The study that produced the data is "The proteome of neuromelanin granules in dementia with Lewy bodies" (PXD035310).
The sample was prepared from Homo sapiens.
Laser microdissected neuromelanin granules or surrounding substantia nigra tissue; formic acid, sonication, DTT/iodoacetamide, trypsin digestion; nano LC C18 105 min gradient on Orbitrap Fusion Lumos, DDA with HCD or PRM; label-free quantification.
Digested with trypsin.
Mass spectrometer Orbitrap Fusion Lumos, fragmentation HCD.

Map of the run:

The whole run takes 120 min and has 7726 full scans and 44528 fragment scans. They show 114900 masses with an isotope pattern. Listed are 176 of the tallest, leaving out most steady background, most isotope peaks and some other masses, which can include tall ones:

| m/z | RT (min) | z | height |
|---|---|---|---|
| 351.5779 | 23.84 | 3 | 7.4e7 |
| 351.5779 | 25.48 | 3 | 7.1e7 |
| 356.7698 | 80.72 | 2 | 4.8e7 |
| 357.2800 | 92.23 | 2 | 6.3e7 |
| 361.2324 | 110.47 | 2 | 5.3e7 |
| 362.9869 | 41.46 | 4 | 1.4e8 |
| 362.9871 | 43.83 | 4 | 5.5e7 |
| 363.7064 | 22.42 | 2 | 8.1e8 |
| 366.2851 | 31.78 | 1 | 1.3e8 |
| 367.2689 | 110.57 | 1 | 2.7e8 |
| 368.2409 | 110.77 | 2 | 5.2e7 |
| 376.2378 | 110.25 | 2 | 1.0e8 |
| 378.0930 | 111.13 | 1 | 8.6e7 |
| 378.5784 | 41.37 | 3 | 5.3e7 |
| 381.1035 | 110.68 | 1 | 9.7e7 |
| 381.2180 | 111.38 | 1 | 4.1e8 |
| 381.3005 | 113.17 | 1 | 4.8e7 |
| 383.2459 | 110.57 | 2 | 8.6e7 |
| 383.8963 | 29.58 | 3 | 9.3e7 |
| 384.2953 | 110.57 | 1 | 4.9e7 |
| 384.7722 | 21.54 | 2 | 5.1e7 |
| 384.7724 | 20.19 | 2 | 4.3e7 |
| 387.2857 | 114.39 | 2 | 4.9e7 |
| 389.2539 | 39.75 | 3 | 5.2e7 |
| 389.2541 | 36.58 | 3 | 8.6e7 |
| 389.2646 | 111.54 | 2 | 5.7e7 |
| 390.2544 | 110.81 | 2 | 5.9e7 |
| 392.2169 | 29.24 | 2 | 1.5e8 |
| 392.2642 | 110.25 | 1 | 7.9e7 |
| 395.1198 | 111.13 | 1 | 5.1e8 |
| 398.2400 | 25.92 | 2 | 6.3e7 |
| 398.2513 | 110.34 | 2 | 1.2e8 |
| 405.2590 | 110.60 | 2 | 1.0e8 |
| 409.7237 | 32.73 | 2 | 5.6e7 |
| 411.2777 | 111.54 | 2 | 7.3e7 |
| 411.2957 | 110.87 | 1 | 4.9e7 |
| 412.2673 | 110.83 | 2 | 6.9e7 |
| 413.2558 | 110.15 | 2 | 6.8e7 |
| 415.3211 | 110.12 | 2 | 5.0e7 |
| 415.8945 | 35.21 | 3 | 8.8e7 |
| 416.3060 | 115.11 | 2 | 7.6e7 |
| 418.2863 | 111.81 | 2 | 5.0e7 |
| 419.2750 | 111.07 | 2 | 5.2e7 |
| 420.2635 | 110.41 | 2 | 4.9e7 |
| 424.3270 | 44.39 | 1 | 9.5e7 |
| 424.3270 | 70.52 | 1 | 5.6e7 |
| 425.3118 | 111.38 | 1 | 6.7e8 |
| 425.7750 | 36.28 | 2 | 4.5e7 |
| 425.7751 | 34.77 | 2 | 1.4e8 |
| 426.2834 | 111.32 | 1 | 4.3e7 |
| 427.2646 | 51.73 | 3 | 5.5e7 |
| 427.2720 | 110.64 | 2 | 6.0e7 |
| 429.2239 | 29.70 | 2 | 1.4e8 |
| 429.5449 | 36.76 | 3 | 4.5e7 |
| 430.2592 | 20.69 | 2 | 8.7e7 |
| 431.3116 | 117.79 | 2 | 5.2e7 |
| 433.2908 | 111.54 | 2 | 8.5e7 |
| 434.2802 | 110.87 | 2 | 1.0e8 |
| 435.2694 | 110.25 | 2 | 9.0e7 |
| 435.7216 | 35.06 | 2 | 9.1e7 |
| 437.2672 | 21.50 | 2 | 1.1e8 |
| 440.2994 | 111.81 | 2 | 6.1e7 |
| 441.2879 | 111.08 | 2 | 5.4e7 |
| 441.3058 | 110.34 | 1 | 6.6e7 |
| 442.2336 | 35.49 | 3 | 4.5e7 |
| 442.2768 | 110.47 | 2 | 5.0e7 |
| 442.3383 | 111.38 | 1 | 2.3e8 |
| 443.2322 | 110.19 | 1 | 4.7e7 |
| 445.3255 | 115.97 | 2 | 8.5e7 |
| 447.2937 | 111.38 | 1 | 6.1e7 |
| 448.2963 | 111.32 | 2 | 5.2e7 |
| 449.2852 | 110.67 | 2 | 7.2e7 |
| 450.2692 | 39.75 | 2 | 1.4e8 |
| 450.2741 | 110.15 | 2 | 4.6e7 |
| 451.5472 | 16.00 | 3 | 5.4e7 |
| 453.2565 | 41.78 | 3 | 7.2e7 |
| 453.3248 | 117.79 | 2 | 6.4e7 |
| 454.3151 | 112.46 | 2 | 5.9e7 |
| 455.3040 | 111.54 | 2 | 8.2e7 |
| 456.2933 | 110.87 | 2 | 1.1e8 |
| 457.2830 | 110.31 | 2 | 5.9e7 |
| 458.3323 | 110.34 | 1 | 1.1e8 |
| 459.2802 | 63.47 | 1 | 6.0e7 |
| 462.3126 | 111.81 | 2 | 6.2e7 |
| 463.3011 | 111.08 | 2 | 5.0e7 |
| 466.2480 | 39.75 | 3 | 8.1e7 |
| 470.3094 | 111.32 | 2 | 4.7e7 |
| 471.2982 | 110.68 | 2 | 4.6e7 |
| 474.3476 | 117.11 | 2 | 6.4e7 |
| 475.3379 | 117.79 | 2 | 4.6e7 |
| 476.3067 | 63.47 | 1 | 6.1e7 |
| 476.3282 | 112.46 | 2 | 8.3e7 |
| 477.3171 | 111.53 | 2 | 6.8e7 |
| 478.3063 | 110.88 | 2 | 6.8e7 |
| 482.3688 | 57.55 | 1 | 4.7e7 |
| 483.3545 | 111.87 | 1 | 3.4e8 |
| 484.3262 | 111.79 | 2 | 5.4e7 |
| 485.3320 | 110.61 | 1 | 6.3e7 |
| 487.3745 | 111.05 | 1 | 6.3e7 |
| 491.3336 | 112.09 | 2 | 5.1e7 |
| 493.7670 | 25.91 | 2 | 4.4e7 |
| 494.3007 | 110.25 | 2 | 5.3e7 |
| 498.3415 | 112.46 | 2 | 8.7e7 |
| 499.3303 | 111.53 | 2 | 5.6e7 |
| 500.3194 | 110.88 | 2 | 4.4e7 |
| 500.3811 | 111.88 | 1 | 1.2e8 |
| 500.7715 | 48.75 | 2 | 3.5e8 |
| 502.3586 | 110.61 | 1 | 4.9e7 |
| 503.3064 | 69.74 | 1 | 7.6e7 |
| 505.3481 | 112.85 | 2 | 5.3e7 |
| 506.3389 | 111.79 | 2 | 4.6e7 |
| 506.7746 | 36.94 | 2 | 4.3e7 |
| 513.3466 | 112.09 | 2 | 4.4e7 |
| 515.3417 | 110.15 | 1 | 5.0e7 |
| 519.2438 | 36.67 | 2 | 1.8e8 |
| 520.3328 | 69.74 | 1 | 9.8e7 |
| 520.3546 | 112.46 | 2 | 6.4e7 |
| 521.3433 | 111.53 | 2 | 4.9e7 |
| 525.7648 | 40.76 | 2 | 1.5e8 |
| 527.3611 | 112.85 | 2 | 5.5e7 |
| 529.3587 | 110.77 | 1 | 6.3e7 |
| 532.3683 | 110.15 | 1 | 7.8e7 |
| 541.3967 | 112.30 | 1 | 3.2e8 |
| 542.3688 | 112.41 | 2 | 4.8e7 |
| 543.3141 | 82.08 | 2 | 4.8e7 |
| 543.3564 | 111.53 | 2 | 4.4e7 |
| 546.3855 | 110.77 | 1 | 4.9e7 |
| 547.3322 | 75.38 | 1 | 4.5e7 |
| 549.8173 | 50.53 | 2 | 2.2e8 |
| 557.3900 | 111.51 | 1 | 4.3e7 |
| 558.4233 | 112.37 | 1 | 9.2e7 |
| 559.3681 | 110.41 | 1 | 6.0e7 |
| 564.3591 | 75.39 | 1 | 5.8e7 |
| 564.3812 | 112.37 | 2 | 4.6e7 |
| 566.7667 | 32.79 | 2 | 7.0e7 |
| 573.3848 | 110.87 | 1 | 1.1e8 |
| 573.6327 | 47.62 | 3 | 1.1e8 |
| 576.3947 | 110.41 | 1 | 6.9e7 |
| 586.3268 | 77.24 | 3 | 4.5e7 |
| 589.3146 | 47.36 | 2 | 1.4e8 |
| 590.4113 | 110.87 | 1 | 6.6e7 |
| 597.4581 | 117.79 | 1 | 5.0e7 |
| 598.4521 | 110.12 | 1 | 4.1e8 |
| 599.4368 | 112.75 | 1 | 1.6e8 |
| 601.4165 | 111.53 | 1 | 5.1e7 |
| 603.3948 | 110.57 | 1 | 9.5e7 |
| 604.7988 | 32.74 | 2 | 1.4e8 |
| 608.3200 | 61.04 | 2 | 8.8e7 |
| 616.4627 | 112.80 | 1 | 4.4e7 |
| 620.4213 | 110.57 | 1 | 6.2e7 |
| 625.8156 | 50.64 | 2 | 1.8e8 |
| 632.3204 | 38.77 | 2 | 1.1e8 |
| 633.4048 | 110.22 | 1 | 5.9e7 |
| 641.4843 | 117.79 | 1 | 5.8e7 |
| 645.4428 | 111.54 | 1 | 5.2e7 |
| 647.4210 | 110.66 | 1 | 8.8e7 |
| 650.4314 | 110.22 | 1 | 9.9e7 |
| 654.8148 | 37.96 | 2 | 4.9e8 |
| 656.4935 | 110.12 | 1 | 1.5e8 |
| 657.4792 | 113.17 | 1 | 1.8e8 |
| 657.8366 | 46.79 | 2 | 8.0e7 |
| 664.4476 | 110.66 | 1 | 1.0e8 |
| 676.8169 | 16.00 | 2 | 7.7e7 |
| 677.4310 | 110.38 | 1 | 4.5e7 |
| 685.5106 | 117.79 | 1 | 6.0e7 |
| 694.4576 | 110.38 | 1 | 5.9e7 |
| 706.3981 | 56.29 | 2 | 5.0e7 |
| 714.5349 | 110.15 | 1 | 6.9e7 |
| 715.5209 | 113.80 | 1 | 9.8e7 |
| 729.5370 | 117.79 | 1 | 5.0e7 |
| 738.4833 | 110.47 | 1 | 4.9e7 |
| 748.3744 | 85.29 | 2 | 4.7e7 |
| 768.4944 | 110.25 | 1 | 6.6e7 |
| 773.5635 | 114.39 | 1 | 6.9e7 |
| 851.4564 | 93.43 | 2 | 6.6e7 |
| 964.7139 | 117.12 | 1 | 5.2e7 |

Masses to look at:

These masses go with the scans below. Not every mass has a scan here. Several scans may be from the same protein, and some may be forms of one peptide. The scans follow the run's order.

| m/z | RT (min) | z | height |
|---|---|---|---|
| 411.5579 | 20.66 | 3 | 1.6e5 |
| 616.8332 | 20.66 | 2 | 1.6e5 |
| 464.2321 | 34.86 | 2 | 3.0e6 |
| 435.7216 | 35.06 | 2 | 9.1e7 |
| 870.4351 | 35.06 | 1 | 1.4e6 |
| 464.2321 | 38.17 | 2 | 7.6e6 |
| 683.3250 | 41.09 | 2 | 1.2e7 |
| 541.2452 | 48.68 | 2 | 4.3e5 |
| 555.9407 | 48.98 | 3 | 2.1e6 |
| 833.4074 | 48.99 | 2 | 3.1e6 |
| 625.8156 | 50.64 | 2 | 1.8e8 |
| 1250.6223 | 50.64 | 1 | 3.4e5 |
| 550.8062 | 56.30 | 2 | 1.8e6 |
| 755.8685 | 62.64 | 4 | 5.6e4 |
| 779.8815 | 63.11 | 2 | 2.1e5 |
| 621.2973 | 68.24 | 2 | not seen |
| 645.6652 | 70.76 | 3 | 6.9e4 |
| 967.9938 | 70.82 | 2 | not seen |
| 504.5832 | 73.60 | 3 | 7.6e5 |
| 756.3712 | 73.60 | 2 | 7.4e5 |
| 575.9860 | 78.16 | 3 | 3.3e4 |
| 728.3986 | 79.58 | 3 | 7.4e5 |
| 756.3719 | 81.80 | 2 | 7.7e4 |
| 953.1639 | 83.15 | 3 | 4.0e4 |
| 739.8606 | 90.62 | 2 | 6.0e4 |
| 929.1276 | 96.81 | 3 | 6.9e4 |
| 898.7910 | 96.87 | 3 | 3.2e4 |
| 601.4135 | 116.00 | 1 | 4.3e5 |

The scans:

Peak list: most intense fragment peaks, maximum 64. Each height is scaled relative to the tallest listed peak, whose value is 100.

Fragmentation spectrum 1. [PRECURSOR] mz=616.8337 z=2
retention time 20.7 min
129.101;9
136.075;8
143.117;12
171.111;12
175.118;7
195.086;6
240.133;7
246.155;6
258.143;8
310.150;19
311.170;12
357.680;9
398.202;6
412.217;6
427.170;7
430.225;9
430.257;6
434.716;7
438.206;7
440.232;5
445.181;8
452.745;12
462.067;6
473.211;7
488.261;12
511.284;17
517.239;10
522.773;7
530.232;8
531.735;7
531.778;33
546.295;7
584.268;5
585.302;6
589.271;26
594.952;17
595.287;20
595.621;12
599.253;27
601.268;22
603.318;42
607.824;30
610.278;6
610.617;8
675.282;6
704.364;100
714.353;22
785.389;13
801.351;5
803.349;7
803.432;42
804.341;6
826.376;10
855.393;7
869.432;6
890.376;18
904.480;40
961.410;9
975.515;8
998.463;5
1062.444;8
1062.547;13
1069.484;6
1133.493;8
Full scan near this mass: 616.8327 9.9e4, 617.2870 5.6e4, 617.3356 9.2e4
Plausible peptides:
1) GLSATVTGGQ[Deamidated]KGR (probable, 95%)
From: Myelin proteolipid protein (PLP1, P60201)
Fragment ions:
  143.117 a2
  171.111 b2
  175.118 y1
  240.133 b3-H2O
  258.143 b3
  311.170 b4-H2O
  412.217 b5-H2O
  430.225 b5
  452.745 y9²⁺
  488.261 y10²⁺
  511.284 b6-H2O
  522.773 y11-H2O²⁺
  531.778 y11²⁺
  546.295 y5
  603.318 y6
  607.824 p-H2O²⁺
  704.364 y7
  803.432 y8
  904.480 y9
  975.515 y10
  1062.547 y11

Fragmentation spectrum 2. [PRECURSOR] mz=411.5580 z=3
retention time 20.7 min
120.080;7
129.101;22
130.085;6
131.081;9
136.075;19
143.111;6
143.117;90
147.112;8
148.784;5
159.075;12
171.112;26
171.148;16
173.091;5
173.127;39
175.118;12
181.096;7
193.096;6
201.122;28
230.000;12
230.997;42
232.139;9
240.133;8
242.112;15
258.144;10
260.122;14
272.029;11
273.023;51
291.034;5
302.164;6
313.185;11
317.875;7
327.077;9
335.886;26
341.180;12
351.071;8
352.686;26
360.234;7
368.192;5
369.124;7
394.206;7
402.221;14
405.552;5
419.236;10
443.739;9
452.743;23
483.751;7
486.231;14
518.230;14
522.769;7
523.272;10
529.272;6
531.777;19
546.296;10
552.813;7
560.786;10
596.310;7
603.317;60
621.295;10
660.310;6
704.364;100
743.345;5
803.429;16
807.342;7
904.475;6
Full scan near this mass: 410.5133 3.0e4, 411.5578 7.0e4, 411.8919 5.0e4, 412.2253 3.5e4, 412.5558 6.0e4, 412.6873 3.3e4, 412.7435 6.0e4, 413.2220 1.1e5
Same neutral mass as scan 1, at another charge and at about the same time. Shared peaks include that scan's y1, y5, y6, y7, y8, y9, y9²⁺ and y11²⁺.
Plausible peptides:
1) GLSATVTGGQ[Deamidated]KGR (probable, 95%)
From: Myelin proteolipid protein (PLP1, P60201)
Fragment ions:
  131.081 SA-CO internal
  143.117 a2
  159.075 SA internal
  171.112 b2
  173.091 AT internal
  173.127 LS-CO internal
  175.118 y1
  201.122 LS internal
  232.139 y2
  240.133 b3-H2O
  242.112 SAT-H2O internal
  258.144 b3
  260.122 SAT internal
  302.164 y6²⁺
  352.686 y7²⁺
  360.234 y3
  402.221 y8²⁺
  405.552 p-H2O³⁺
  443.739 y9-H2O²⁺
  452.743 y9²⁺
  522.769 y11-H2O²⁺
  529.272 y5-NH3
  531.777 y11²⁺
  546.296 y5
  603.317 y6
  704.364 y7
  803.429 y8
  904.475 y9

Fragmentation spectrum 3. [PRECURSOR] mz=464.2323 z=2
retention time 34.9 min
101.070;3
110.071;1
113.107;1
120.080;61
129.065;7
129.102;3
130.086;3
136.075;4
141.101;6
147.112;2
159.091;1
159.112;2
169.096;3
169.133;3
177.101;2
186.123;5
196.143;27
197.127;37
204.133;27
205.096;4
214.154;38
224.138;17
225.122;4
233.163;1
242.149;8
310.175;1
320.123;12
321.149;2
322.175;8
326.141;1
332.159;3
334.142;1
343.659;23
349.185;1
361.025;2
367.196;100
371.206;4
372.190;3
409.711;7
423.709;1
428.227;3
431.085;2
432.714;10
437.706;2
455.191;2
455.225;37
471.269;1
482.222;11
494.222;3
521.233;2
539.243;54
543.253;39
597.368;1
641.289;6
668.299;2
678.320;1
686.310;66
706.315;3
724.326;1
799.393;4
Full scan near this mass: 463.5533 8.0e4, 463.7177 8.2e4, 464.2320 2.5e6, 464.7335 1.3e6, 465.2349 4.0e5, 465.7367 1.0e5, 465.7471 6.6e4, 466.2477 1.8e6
Plausible peptides:
1) QIFGDYK[Carbamidomethyl] (favoured, 75%)
From: Myelin proteolipid protein (PLP1, P60201), if the peptide is right
Fragment ions:
  101.070 a1
  120.080 F immonium
  136.075 Y immonium
  177.101 FG-CO internal
  186.123 y1-H2O
  204.133 y1
  205.096 FG internal
  214.154 a2
  224.138 b2-H2O
  225.122 b2-NH3
  242.149 b2
  320.123 FGD internal
  343.659 y5²⁺
  349.185 y2-H2O
  367.196 y2
  371.206 b3-H2O
  372.190 b3-NH3
  428.227 b4-H2O
  455.225 p-H2O²⁺
  482.222 y3
  521.233 y4-H2O
  539.243 y4
  543.253 b5-H2O
  668.299 y5-H2O
  686.310 y5
  706.315 b6-H2O
  724.326 b6
  799.393 y6

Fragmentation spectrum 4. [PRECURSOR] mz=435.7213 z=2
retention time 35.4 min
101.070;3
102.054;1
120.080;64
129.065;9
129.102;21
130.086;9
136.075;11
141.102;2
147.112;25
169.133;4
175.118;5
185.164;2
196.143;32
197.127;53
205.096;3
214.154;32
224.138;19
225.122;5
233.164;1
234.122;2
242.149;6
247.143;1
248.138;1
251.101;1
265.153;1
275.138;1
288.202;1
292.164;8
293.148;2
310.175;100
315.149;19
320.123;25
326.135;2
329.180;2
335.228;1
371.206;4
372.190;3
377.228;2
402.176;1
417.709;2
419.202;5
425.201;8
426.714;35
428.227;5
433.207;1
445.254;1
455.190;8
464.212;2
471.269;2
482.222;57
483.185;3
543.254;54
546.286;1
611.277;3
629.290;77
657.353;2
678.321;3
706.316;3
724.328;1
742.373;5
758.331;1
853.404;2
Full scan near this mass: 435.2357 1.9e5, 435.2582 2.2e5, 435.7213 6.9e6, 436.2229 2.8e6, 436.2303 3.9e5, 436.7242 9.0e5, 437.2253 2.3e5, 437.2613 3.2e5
Plausible peptides:
1) QIFGDYK (secure, 99%)
From: Myelin proteolipid protein (PLP1, P60201)
Fragment ions:
  101.070 a1
  120.080 F immonium
  129.102 y1-H2O
  130.086 y1-NH3
  136.075 Y immonium
  147.112 y1
  205.096 FG internal
  214.154 a2
  224.138 b2-H2O
  225.122 b2-NH3
  242.149 b2
  292.164 y2-H2O
  293.148 y2-NH3
  310.175 y2
  315.149 y5²⁺
  320.123 FGD internal
  371.206 b3-H2O
  372.190 b3-NH3
  425.201 y3
  426.714 p-H2O²⁺
  428.227 b4-H2O
  433.207 IFGD internal
  464.212 y4-H2O
  482.222 y4
  483.185 FGDY internal
  543.254 b5-H2O
  611.277 y5-H2O
  629.290 y5
  706.316 b6-H2O
  724.328 b6
  742.373 y6

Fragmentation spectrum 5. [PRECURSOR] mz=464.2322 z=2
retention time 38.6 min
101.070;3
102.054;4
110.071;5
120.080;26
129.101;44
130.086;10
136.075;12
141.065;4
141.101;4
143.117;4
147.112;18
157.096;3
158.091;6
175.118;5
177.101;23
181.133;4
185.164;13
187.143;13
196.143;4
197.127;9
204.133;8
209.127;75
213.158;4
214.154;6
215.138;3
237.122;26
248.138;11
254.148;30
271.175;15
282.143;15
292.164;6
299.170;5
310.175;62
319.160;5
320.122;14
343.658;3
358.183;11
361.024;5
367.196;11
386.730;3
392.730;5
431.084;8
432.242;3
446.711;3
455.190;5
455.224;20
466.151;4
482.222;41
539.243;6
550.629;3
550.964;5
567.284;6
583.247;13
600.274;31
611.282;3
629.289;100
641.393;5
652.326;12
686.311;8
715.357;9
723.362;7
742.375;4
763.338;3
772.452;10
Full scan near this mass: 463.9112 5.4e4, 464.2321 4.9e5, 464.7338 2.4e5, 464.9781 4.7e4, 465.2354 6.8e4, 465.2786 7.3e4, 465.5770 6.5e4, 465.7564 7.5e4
Compared with scan 4, the neutral mass is about 57.02 Da heavier. Shared peaks include that scan's y1, y2, y4, y5 and y6. Moved by the same mass: that scan's b2 to 299.170.
Plausible peptides:
1) [Carbamidomethyl]-QIFGDYK (favoured, 75%)
From: Myelin proteolipid protein (PLP1, P60201), if the peptide is right
Fragment ions:
  101.070 Q immonium
  120.080 F immonium
  129.101 y1-H2O
  130.086 y1-NH3
  136.075 Y immonium
  147.112 y1
  158.091 a1
  271.175 a2
  282.143 b2-NH3
  292.164 y2-H2O
  299.170 b2
  310.175 y2
  320.122 FGD internal
  455.224 p-H2O²⁺
  482.222 y4
  600.274 b5-H2O
  611.282 y5-H2O
  629.289 y5
  742.375 y6
  763.338 b6-H2O

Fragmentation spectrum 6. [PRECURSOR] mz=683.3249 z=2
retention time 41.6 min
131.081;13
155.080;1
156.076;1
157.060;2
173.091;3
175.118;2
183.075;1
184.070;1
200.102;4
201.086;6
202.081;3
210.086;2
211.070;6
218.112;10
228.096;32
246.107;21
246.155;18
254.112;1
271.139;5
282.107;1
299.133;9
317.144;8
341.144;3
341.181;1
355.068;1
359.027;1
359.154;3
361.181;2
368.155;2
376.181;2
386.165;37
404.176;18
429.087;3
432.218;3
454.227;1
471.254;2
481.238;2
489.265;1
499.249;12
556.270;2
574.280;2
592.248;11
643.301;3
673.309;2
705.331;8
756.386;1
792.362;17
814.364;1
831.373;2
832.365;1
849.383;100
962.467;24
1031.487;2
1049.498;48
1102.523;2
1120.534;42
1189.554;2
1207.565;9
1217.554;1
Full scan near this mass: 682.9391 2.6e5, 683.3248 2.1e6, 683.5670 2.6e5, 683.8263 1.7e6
Plausible peptides:
1) [Carbamidomethyl]-TSASIGSLC[Carbamidomethyl]ADAR (favoured, 75%)
From: Myelin proteolipid protein (PLP1, P60201), if the peptide is right
Fragment ions:
  131.081 a1
  175.118 y1
  218.112 a2
  228.096 b2-H2O
  246.107 b2
  246.155 y2
  299.133 b3-H2O
  317.144 b3
  361.181 y3
  376.181 a4
  386.165 b4-H2O
  404.176 b4
  432.218 y4
  499.249 b5-H2O
  556.270 b6-H2O
  574.280 b6
  592.248 y5
  643.301 b7-H2O
  705.331 y6
  756.386 b8-H2O
  792.362 y7
  831.373 y8-H2O
  849.383 y8
  962.467 y9
  1031.487 y10-H2O
  1049.498 y10
  1102.523 y11-H2O
  1120.534 y11
  1189.554 y12-H2O
  1207.565 y12

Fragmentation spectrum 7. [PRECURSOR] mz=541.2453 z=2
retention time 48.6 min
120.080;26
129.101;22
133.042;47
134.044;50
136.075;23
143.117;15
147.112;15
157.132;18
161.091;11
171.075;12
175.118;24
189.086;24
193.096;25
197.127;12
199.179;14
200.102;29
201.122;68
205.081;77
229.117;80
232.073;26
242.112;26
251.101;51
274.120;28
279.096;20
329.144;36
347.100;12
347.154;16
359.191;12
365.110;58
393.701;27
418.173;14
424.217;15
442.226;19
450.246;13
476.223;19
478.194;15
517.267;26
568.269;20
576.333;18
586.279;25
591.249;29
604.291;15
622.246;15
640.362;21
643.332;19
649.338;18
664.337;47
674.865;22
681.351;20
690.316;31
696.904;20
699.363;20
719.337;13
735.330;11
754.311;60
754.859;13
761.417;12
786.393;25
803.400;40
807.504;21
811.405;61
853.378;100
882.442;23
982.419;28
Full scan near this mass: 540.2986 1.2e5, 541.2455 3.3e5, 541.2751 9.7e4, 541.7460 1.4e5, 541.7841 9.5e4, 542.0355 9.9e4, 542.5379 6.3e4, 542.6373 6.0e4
Plausible peptides:
1) TSASIGSLC[Carbamidomethyl]AD (secure, 99%)
From: Myelin proteolipid protein (PLP1, P60201)
Fragment ions:
  133.042 C(cam) immonium
  134.044 y1
  161.091 a2
  171.075 b2-H2O
  189.086 b2
  205.081 y2
  242.112 b3-H2O
  329.144 b4-H2O
  347.100 y3-H2O
  347.154 b4
  359.191 SASI internal
  365.110 y3
  418.173 GSLC[Carbamidomethyl] internal
  442.226 b5-H2O
  478.194 y4
  586.279 b7-H2O
  604.291 b7
  622.246 y6
  699.363 b8-H2O
  735.330 y7

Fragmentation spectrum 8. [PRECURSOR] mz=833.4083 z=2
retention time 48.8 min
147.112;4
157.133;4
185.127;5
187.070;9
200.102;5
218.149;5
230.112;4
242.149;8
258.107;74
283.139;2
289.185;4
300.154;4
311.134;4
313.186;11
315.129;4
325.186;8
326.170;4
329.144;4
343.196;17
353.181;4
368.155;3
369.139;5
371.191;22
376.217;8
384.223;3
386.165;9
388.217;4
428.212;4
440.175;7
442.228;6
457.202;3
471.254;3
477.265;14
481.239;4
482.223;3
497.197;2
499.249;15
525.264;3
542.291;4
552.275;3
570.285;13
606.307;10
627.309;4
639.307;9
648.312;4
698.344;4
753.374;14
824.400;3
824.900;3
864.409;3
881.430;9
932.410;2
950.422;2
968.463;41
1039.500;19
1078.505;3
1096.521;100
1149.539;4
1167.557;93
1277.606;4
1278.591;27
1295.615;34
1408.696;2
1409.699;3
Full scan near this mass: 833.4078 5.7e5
Plausible peptides:
1) ADALQAGASQFETSAAK (secure, 99%)
From: Vesicle-associated membrane protein 2 (VAMP2, P63027) (or a close relative)
Fragment ions:
  147.112 y1
  157.133 AL-CO internal
  185.127 AL internal
  187.070 b2
  200.102 QA internal
  218.149 y2
  230.112 a3
  242.149 LQ internal
  258.107 b3
  289.185 y3
  300.154 DAL internal
  313.186 ALQ internal
  343.196 a4
  353.181 b4-H2O
  371.191 b4
  376.217 y4
  384.223 ALQA internal
  428.212 DALQ internal
  471.254 a5
  477.265 y5
  481.239 b5-H2O
  482.223 b5-NH3
  499.249 b5
  542.291 a6
  552.275 b6-H2O
  570.285 b6
  606.307 y6
  627.309 b7
  639.307 y13-H2O²⁺
  648.312 y13²⁺
  698.344 b8
  753.374 y7
  824.400 p-H2O²⁺
  824.900 p-H2O²⁺ iso1
  864.409 y8-NH3
  881.430 y8
  968.463 y9
  1039.500 y10
  1078.505 y11-H2O
  1096.521 y11
  1149.539 y12-H2O
  1167.557 y12
  1277.606 y13-H2O
  1278.591 y13-NH3
  1295.615 y13
  1408.696 y14
  1409.699 y14 iso1

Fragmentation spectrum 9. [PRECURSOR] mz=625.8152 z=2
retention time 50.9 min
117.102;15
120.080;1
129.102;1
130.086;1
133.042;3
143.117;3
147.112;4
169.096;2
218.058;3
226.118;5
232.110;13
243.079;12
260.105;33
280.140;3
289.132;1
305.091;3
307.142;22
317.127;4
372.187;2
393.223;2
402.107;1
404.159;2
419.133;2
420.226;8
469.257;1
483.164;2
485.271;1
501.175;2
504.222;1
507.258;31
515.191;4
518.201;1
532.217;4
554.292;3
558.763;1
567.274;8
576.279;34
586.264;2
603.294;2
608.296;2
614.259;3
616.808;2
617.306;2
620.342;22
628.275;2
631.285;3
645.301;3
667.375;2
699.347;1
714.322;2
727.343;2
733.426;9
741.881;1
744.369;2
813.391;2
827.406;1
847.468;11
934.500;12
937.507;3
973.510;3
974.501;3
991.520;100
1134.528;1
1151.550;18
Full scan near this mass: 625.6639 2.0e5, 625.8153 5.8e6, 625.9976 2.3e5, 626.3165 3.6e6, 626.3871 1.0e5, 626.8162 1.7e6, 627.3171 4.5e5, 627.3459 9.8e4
Plausible peptides:
1) VC[Carbamidomethyl]GSNLLSIC[Carbamidomethyl]K (secure, 99%)
From: Myelin proteolipid protein (PLP1, P60201)
Fragment ions:
  129.102 y1-H2O
  130.086 y1-NH3
  133.042 C(cam) immonium
  147.112 y1
  218.058 C[Carbamidomethyl]G internal
  232.110 a2
  260.105 b2
  289.132 a3
  305.091 C[Carbamidomethyl]GS internal
  307.142 y2
  317.127 b3
  372.187 GSNL internal
  404.159 b4
  419.133 C[Carbamidomethyl]GSN internal
  420.226 y3
  501.175 b5-NH3
  507.258 y4
  518.201 b5
  567.274 y10-H2O²⁺
  576.279 y10²⁺
  603.294 a6
  614.259 b6-NH3
  616.808 p-H2O²⁺
  617.306 p-NH3²⁺
  620.342 y5
  631.285 b6
  727.343 b7-NH3
  733.426 y6
  744.369 b7
  813.391 b8-H2O
  847.468 y7
  934.500 y8
  973.510 y9-H2O
  974.501 y9-NH3
  991.520 y9
  1134.528 y10-NH3
  1151.550 y10

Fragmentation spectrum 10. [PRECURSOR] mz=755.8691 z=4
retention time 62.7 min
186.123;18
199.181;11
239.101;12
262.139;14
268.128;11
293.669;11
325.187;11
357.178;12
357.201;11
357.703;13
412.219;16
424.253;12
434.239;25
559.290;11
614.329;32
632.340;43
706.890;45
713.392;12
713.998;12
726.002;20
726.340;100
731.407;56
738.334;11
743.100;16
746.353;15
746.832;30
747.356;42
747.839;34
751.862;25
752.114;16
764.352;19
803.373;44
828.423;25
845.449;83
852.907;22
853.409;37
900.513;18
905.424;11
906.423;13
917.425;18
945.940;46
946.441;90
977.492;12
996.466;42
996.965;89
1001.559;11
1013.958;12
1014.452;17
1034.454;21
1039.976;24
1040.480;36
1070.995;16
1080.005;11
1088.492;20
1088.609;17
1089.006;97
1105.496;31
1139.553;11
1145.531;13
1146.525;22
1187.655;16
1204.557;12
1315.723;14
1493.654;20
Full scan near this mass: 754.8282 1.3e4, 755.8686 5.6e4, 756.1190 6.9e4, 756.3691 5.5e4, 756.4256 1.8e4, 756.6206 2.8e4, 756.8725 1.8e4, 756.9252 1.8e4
Plausible peptides:
1) [Carbamidomethyl]-KTFPTVNPSTGEVIC[Carbamidomethyl]QVAEGDKEDVDK (uncertain, 55%)
2) K[Carbamidomethyl]TFPTVNPSTGEVIC[Carbamidomethyl]QVAEGDKEDVDK (outside chance, 30%)
From: Aldehyde dehydrogenase, mitochondrial (ALDH2, P05091)
Fragment ions (top candidate):
  186.123 b1
  262.139 y2
  357.178 VAEG internal
  357.201 b6-H2O²⁺
  412.219 PTVN internal
  434.239 b3
  614.329 b5-H2O
  632.340 b5
  713.392 b6-H2O
  726.002 y20³⁺
  731.407 b6
  746.832 y13²⁺
  803.373 y14²⁺
  828.423 b7-NH3
  845.449 b7
  852.907 y15²⁺
  853.409 y15²⁺ iso1
  905.424 y8
  917.425 y16²⁺
  945.940 y17²⁺
  946.441 y17²⁺ iso1
  996.466 y18²⁺
  996.965 y18²⁺ iso1
  1034.454 y9
  1039.976 y19²⁺
  1040.480 y19²⁺ iso1
  1088.492 y20²⁺
  1105.496 y10
  1145.531 y21²⁺
  1204.557 y11

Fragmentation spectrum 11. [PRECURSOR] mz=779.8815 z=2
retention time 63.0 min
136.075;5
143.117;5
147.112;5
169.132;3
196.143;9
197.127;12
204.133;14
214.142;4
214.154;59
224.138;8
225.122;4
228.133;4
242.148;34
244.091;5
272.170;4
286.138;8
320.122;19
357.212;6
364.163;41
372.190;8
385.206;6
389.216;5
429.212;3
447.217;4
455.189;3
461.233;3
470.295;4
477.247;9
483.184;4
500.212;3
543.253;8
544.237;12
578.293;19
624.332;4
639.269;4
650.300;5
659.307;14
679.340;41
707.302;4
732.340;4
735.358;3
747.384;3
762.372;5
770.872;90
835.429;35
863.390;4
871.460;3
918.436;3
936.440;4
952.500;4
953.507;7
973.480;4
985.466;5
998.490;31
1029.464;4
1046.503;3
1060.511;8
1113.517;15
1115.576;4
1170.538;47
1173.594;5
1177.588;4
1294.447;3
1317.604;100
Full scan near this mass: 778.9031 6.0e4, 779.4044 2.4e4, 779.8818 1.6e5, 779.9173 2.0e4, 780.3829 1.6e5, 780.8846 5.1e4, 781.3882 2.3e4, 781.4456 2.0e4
Against scan 4, this peptide measures about 688.32 Da heavier. Shared peaks include that scan's b2 and y1. Moved by the same mass, divided by the ion's charge: scan 4's y2 to 998.490 (y8 here), y3 to 1113.517 (y9 here), y4 to 1170.538 (y10 here), y5 to 1317.604 (y11 here), y5²⁺ to 659.307 (y11²⁺ here).
Plausible peptides:
1) QIFGDYK[Formyl]TTIC[Carbamidomethyl]GK (probable, 90%)
From: Myelin proteolipid protein (PLP1, P60201)
Fragment ions:
  136.075 Y immonium
  147.112 y1
  204.133 y2
  214.154 a2
  224.138 b2-H2O
  225.122 b2-NH3
  242.148 b2
  320.122 FGD internal
  364.163 y3
  372.190 b3-NH3
  389.216 b3
  429.212 b4-NH3
  477.247 y4
  483.184 FGDY internal
  543.253 b5-H2O
  544.237 b5-NH3
  578.293 y5
  650.300 y11-H2O²⁺
  659.307 y11²⁺
  679.340 y6
  707.302 b6-NH3
  770.872 p-H2O²⁺
  835.429 y7
  863.390 b7-NH3
  998.490 y8
  1113.517 y9
  1170.538 y10
  1177.588 b10-H2O
  1317.604 y11

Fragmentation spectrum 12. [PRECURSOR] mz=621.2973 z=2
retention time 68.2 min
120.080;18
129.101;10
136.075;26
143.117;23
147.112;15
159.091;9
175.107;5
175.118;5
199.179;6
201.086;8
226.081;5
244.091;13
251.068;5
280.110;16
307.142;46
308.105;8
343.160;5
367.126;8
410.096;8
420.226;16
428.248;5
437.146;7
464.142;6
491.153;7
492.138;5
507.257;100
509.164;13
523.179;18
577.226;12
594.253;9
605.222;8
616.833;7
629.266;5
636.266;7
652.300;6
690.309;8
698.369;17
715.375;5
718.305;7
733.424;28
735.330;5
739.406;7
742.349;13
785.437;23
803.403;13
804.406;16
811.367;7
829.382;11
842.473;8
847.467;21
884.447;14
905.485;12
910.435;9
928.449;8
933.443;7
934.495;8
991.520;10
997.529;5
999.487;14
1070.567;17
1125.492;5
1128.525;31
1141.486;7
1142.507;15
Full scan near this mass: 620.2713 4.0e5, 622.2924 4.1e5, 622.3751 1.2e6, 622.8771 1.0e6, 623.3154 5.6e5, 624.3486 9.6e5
Relative to scan 9, this peptide measures about 9.04 Da lighter. Shared peaks include scan 9's y1, y2, y3, y4, y6, y7, y8 and y9. Moved by the same mass: scan 9's b2 to 251.068, b5 to 509.164, b7 to 735.330, y10 to 1142.507.
Plausible peptides:
1) VC[Trioxidation]GSNLLSIC[Carbamidomethyl]K (probable, 90%)
From: Myelin proteolipid protein (PLP1, P60201)
Fragment ions:
  129.101 y1-H2O
  147.112 y1
  251.068 b2
  307.142 y2
  410.096 C[Trioxidation]GSN internal
  420.226 y3
  428.248 SNLL internal
  491.153 b5-H2O
  492.138 b5-NH3
  507.257 y4
  509.164 b5
  605.222 b6-NH3
  718.305 b7-NH3
  733.424 y6
  735.330 b7
  847.467 y7
  934.495 y8
  991.520 y9
  1125.492 y10-NH3
  1142.507 y10

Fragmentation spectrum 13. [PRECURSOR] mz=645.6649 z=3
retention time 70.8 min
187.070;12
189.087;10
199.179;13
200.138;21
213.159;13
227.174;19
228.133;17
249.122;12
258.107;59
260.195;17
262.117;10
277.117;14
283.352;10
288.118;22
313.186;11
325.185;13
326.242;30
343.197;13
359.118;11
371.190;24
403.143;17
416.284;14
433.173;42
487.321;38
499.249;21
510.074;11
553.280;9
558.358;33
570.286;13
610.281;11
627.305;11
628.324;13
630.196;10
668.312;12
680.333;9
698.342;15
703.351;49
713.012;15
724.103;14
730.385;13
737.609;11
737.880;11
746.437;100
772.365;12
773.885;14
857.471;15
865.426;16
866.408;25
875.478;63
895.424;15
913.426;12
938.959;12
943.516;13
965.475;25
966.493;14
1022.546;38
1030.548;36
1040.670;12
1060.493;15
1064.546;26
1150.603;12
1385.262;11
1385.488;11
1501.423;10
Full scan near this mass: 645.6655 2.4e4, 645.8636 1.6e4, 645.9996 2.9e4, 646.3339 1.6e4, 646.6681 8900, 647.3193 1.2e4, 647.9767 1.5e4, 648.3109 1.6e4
Against scan 8, this peptide measures about 269.17 Da heavier. Recurring here: that scan's b2, b3, b4, b5, b6, b7 and b8. Shifted by that mass: scan 8's y1 to 416.284 (y3 here), y2 to 487.321 (y4 here), y3 to 558.358 (y5 here), y5 to 746.437 (y7 here), y6 to 875.478 (y8 here).
Plausible peptides:
1) ADALQAGASQFETSAAK[Formyl]LK (probable, 90%)
From: Vesicle-associated membrane protein 2 (VAMP2, P63027) (or a close relative)
Fragment ions:
  187.070 b2
  189.087 TS internal
  200.138 AK[Formyl]-CO internal
  228.133 AK[Formyl] internal
  249.122 FE-CO internal
  258.107 b3
  260.195 y2
  277.117 FE internal
  313.186 ALQ internal
  343.197 a4
  371.190 b4
  416.284 y3
  487.321 y4
  499.249 b5
  558.358 y5
  570.286 b6
  610.281 b7-NH3
  627.305 b7
  680.333 b8-H2O
  698.342 b8
  746.437 y7
  773.885 y15-H2O²⁺
  857.471 y8-H2O
  875.478 y8
  895.424 b10-H2O
  913.426 b10
  1022.546 y9
  1060.493 b11
  1150.603 y10

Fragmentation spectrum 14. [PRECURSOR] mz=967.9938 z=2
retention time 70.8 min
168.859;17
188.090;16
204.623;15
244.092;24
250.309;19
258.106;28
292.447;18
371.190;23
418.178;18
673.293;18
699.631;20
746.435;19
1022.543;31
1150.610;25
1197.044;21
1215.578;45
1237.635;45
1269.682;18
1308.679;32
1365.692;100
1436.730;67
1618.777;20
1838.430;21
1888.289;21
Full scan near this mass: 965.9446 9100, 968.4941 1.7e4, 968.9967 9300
The same neutral mass as scan 13, in a different charge state and at about the same time. Shared peaks include that scan's b3, b4, y7, y9 and y10.
Plausible peptides:
1) ADALQAGASQFETSAAK[Formyl]LK (favoured, 80%)
2) ADALQAGASQFETSAAKLK[Formyl] (outside chance, 10%)
From: Vesicle-associated membrane protein 2 (VAMP2, P63027) (or a close relative)
Fragment ions (top candidate):
  258.106 b3
  371.190 b4
  746.435 y7
  1022.543 y9
  1150.610 y10
  1237.635 y11
  1308.679 y12
  1365.692 y13
  1436.730 y14

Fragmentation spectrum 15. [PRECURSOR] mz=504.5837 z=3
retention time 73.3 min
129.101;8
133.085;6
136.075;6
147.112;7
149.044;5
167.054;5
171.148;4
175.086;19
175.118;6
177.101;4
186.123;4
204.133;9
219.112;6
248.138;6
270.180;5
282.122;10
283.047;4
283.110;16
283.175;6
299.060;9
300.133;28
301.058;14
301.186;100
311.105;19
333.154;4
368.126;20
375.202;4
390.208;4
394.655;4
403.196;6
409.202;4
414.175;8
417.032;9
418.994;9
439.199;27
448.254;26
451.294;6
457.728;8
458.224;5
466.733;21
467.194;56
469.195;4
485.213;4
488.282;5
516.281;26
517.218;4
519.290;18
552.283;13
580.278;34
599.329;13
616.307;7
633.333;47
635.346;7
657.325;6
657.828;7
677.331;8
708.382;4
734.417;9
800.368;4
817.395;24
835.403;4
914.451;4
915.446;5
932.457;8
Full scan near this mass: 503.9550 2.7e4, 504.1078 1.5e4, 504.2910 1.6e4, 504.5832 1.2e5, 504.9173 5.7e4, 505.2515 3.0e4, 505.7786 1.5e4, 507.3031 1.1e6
Plausible peptides:
1) M[Oxidation]YGVLPW[Oxidation]NAFPGK (probable, 90%)
From: Myelin proteolipid protein (PLP1, P60201)
Fragment ions:
  129.101 y1-H2O
  136.075 Y immonium
  147.112 y1
  186.123 y2-H2O
  204.133 y2
  219.112 AF internal
  270.180 GVL internal
  283.110 a2
  283.175 y3-H2O
  300.133 PW[Oxidation] internal
  301.186 y3
  311.105 b2
  333.154 NAF internal
  368.126 b3
  403.196 b4-CH4SO
  414.175 PW[Oxidation]N internal
  439.199 a4
  448.254 y4
  458.224 y8-NH3²⁺
  466.733 y8²⁺
  467.194 b4
  485.213 PW[Oxidation]NA internal
  516.281 b5-CH4SO
  519.290 y5
  552.283 a5
  580.278 b5
  616.307 y6-NH3
  633.333 y6
  677.331 b6
  835.403 y7
  932.457 y8

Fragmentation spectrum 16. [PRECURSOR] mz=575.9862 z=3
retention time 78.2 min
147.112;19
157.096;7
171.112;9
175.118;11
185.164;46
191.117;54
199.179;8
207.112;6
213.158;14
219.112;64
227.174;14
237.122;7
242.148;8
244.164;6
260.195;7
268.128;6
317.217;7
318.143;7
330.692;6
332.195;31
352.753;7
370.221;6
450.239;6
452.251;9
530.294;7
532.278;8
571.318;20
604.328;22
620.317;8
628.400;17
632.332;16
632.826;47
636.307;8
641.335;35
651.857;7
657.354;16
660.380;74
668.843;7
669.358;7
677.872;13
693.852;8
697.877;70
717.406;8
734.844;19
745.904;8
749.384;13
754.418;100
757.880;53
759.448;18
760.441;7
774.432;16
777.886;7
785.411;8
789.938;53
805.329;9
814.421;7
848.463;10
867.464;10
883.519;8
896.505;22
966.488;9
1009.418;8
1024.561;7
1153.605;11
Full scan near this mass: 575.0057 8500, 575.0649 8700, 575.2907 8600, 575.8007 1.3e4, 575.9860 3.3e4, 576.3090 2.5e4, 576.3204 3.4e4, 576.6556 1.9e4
Plausible peptides:
1) FALLQEGAHVPLQFR (secure, 99%)
From: Immunoglobulin superfamily member 1 (IGSF1, Q8N6C5)
Fragment ions:
  175.118 y1
  191.117 a2
  199.179 LL-CO internal
  219.112 b2
  227.174 LL internal
  242.148 LQ internal
  330.692 y5²⁺
  332.195 b3
  450.239 y3
  632.332 y11-H2O²⁺
  632.826 y11-NH3²⁺
  641.335 y11²⁺
  660.380 y5
  697.877 y12²⁺
  745.904 y13-NH3²⁺
  754.418 y13²⁺
  759.448 y6
  789.938 y14²⁺
  896.505 y7
  1024.561 y9
  1153.605 y10

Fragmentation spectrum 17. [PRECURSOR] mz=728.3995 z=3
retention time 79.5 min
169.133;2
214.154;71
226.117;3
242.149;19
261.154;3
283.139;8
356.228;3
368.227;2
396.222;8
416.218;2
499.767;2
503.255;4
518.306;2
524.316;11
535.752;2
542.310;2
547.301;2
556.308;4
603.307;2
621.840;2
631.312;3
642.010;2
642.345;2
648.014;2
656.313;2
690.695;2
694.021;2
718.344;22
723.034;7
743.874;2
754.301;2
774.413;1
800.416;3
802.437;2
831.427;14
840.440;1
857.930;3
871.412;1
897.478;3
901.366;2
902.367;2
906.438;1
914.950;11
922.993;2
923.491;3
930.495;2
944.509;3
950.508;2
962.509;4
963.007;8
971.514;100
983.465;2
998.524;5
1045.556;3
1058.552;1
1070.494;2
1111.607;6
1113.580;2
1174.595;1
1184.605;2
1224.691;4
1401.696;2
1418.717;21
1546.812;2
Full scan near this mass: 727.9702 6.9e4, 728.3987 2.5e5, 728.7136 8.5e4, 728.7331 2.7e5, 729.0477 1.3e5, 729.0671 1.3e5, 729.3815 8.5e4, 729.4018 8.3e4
Plausible peptides:
1) [Carbamidomethyl]-ALPGQLKPFETLLSQNQGGK (favoured, 70%)
From: Glutathione S-transferase P (GSTP1, P09211), if the peptide is right
Fragment ions:
  214.154 a2
  242.149 b2
  261.154 y3
  283.139 PGQ internal
  368.227 a4
  396.222 b4
  416.218 y8²⁺
  503.255 y5
  524.316 PGQLK internal
  631.312 y6
  648.014 y18³⁺
  718.344 y7
  831.427 y8
  922.993 y17²⁺
  923.491 y17²⁺ iso1
  944.509 y9
  962.509 y18-H2O²⁺
  963.007 y18-NH3²⁺
  971.514 y18²⁺
  1045.556 y10
  1174.595 y11
  1401.696 y13-NH3
  1418.717 y13
  1546.812 y14

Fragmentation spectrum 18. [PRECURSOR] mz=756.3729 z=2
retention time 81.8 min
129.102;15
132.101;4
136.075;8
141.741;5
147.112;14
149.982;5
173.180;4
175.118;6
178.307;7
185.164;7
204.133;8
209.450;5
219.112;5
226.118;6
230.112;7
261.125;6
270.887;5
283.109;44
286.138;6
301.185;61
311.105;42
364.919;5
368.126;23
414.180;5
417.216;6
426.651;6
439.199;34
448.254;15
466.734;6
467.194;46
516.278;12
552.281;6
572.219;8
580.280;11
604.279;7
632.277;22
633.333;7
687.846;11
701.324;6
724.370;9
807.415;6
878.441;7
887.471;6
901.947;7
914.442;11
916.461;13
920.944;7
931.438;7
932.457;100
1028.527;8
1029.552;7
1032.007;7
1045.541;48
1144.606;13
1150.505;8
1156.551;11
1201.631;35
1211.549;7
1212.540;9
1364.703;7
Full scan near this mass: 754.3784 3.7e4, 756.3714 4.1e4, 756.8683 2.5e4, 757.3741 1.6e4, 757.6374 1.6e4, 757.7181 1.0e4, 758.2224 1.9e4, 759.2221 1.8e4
Plausible peptides:
1) M[Oxidation]YGVLPW[Oxidation]NAFPGK (uncertain, 50%)
2) M[Oxidation]YGVLP[Oxidation]WNAFPGK (outside chance, 25%)
From: Myelin proteolipid protein (PLP1, P60201), if the peptide is right
Fragment ions (top candidate):
  129.102 y1-H2O
  136.075 Y immonium
  147.112 y1
  204.133 y2
  219.112 AF internal
  283.109 a2
  301.185 y3
  311.105 b2
  368.126 b3
  439.199 a4
  448.254 y4
  466.734 y8²⁺
  467.194 b4
  516.278 b5-CH4SO
  552.281 a5
  580.280 b5
  632.277 PW[Oxidation]NAF internal
  633.333 y6
  724.370 p-CH4SO²⁺
  932.457 y8
  1045.541 y9
  1144.606 y10
  1201.631 y11
  1211.549 b10
  1364.703 y12

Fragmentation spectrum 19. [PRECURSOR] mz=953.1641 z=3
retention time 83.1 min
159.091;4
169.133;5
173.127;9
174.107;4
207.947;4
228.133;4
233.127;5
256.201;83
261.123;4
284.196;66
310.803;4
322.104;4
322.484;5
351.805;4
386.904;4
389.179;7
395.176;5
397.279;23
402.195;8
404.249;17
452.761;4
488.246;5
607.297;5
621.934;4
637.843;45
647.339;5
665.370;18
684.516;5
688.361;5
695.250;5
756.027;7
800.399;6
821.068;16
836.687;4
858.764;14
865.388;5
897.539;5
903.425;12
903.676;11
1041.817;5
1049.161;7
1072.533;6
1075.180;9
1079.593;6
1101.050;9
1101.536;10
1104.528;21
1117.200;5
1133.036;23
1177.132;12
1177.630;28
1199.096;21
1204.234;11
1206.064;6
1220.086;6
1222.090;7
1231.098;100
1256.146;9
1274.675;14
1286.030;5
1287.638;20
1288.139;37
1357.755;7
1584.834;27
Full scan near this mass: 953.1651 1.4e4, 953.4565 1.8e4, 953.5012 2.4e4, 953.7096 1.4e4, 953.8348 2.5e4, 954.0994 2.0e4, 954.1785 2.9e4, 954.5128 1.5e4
Plausible peptides:
1) [Carbamidomethyl]-LILPVGPAGGNQM[Oxidation]LEQYDKLQDGSIK (outside chance, 30%)
From: Protein-L-isoaspartate(D-aspartate) O-methyltransferase (PCMT1, P22061), if the peptide is right
Fragment ions:
  256.201 a2
  284.196 b2
  397.279 b3
  404.249 y4
  647.339 y6
  821.068 y23³⁺
  858.764 y24³⁺
  1072.533 y20-CH4SO²⁺
  1104.528 y20²⁺
  1133.036 y21²⁺
  1199.096 y23-CH4SO²⁺
  1222.090 y23-H2O²⁺
  1231.098 y23²⁺
  1287.638 y24²⁺
  1288.139 y24²⁺ iso1

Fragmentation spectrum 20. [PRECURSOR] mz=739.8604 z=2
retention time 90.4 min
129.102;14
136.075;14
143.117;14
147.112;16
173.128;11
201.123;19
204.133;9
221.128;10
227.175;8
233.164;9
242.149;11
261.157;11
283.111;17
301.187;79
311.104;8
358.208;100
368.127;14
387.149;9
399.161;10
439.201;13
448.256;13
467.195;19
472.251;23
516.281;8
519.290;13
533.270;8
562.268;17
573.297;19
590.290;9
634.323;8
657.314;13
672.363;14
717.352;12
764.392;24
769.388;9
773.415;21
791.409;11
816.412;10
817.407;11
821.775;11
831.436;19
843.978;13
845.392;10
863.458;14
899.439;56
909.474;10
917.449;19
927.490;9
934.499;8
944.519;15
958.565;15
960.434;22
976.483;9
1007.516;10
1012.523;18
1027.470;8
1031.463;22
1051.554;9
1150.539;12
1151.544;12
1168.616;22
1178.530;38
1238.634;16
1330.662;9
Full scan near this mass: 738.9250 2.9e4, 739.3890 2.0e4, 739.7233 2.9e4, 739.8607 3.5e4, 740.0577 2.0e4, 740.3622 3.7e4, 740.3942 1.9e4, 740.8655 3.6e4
Relative to scan 15, this peptide measures about 33.02 Da lighter. Recurring here: scan 15's b2, b3, b4, y1, y2, y3, y4 and y5. Moved by the same mass: that scan's y8 to 899.439.
Plausible peptides:
1) M[Oxidation]YGVLPWN[Ammonia-loss]AFPGK (favoured, 70%)
From: Myelin proteolipid protein (PLP1, P60201), if the peptide is right
Fragment ions:
  129.102 y1-H2O
  136.075 Y immonium
  147.112 y1
  204.133 y2
  283.111 a2
  301.187 y3
  311.104 b2
  368.127 b3
  439.201 a4
  448.256 y4
  467.195 b4
  516.281 b5-CH4SO
  519.290 y5
  562.268 b5-H2O
  845.392 b7-H2O
  899.439 y8
  960.434 b8
  1012.523 y9
  1031.463 b9
  1150.539 a10
  1151.544 a10 iso1
  1168.616 y11
  1178.530 b10

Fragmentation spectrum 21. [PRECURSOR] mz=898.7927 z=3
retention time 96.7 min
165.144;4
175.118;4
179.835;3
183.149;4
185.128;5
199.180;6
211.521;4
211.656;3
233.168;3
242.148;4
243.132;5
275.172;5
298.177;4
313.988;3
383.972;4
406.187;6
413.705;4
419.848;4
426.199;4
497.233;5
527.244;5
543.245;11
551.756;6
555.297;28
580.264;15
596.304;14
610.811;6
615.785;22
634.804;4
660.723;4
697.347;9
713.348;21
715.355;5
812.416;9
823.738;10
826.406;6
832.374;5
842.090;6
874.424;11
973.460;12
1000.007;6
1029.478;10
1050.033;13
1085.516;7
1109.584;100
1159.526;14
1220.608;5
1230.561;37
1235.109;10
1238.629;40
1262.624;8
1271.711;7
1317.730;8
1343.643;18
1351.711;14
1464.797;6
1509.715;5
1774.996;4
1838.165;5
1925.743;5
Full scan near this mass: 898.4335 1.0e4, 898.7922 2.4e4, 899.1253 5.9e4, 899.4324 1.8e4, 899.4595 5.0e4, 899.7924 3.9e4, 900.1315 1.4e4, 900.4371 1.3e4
Plausible peptides:
1) [Carbamidomethyl]-LPDNVTFEEGALIEPLSVGIHAC[Carbamidomethyl]R (probable, 90%)
From: Sorbitol dehydrogenase (SORD, Q00796)
Fragment ions:
  175.118 y1
  185.128 AL internal
  242.148 GAL internal
  243.132 IE internal
  298.177 PLS internal
  406.187 y3
  426.199 PDNV internal
  497.233 b4
  527.244 PDNVT internal
  543.245 y4
  555.297 y10²⁺
  596.304 b5
  610.811 y11-H2O²⁺
  697.347 b6
  713.348 y6
  812.416 y7
  826.406 b7-H2O
  842.090 y23³⁺
  973.460 b8
  1050.033 y19²⁺
  1109.584 y10
  1159.526 b10
  1220.608 y11-H2O
  1230.561 b11
  1238.629 y11
  1262.624 y23²⁺
  1343.643 b12
  1351.711 y12
  1464.797 y13

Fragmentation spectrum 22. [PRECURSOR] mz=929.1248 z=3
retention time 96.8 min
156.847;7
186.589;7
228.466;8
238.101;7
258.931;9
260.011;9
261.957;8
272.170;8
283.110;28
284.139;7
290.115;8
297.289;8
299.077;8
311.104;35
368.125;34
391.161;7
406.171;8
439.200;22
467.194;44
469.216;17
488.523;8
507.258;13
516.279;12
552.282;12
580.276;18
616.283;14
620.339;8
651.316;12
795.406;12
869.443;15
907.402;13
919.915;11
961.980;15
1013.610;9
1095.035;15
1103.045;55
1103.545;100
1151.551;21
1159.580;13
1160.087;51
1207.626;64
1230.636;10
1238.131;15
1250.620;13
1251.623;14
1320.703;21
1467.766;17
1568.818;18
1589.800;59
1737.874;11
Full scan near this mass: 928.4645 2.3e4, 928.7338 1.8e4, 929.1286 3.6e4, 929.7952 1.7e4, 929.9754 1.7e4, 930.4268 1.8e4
Plausible peptides:
1) M[Oxidation]YGVLPWNAFPGK[Carboxymethyl]VC[Carbamidomethyl]GSNLLSIC[Carbamidomethyl]K (outside chance, 35%)
From: Myelin proteolipid protein (PLP1, P60201), if the peptide is right
Fragment ions:
  283.110 a2
  284.139 PW internal
  290.115 y2-NH3
  311.104 b2
  368.125 b3
  439.200 a4
  467.194 b4
  469.216 PWNA internal
  507.258 y4
  516.279 b5-CH4SO
  552.282 a5
  580.276 b5
  616.283 PWNAF internal
  620.339 y5
  869.443 y15²⁺
  961.980 y17²⁺
  1095.035 y19-NH3²⁺
  1103.545 y19²⁺
  1151.551 y10
  1160.087 y20²⁺
  1238.131 y22²⁺
  1250.620 y11
  1251.623 y11 iso1
  1737.874 y15

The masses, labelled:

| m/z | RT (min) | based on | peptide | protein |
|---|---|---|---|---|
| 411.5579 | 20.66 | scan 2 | GLSATVTGGQ[Deamidated]KGR | PLP1 |
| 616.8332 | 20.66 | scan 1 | GLSATVTGGQ[Deamidated]KGR | PLP1 |
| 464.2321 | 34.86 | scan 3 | QIFGDYK[Carbamidomethyl] (uncertain) | PLP1, if the peptide is right |
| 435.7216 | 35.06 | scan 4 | QIFGDYK | PLP1 |
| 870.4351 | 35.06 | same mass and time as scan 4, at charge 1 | QIFGDYK | PLP1 |
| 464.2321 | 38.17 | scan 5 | [Carbamidomethyl]-QIFGDYK (uncertain) | PLP1, if the peptide is right |
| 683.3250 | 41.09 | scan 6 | [Carbamidomethyl]-TSASIGSLC[Carbamidomethyl]ADAR (uncertain) | PLP1, if the peptide is right |
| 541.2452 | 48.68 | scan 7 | TSASIGSLC[Carbamidomethyl]AD | PLP1 |
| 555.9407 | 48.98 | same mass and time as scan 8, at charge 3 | ADALQAGASQFETSAAK | VAMP2 (or a close relative) |
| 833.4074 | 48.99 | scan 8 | ADALQAGASQFETSAAK | VAMP2 (or a close relative) |
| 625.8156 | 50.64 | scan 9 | VC[Carbamidomethyl]GSNLLSIC[Carbamidomethyl]K | PLP1 |
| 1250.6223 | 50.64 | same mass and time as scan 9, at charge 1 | VC[Carbamidomethyl]GSNLLSIC[Carbamidomethyl]K | PLP1 |
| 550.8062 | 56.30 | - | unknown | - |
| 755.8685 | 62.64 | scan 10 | [Carbamidomethyl]-KTFPTVNPSTGEVIC[Carbamidomethyl]QVAEGDKEDVDK (site uncertain) | ALDH2 |
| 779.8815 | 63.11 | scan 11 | QIFGDYK[Formyl]TTIC[Carbamidomethyl]GK | PLP1 |
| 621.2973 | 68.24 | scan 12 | VC[Trioxidation]GSNLLSIC[Carbamidomethyl]K | PLP1 |
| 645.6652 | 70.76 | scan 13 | ADALQAGASQFETSAAK[Formyl]LK | VAMP2 (or a close relative) |
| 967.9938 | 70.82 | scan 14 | ADALQAGASQFETSAAK[Formyl]LK (site uncertain) | VAMP2 (or a close relative) |
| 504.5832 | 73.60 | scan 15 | M[Oxidation]YGVLPW[Oxidation]NAFPGK | PLP1 |
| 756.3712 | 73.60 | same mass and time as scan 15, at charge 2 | M[Oxidation]YGVLPW[Oxidation]NAFPGK | PLP1 |
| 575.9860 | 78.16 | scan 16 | FALLQEGAHVPLQFR | IGSF1 |
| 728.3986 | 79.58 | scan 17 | [Carbamidomethyl]-ALPGQLKPFETLLSQNQGGK (uncertain) | GSTP1, if the peptide is right |
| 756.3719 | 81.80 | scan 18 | M[Oxidation]YGVLPW[Oxidation]NAFPGK (only a guess) | PLP1, if the peptide is right |
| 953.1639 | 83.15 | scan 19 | [Carbamidomethyl]-LILPVGPAGGNQM[Oxidation]LEQYDKLQDGSIK (only a guess) | PCMT1, if the peptide is right |
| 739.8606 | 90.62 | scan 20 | M[Oxidation]YGVLPWN[Ammonia-loss]AFPGK (uncertain) | PLP1, if the peptide is right |
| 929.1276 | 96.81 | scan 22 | M[Oxidation]YGVLPWNAFPGK[Carboxymethyl]VC[Carbamidomethyl]GSNLLSIC[Carbamidomethyl]K (only a guess) | PLP1, if the peptide is right |
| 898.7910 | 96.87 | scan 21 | [Carbamidomethyl]-LPDNVTFEEGALIEPLSVGIHAC[Carbamidomethyl]R | SORD |
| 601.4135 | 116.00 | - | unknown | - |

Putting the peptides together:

- Scans 1, 2, 4, 7, 9, 11, 12 and 15: 6 peptides of Myelin proteolipid protein (PLP1, P60201). These scans cover residues 99-124, 193-203 and 206-229 of its 277 residues. Scans 3, 5, 6, 18, 20 and 22 may belong here too.
- Scans 8, 13 and 14: 2 peptides of Vesicle-associated membrane protein 2 (VAMP2, P63027). These scans cover residues 67-85 of its 116 residues. Each could also come from a close relative.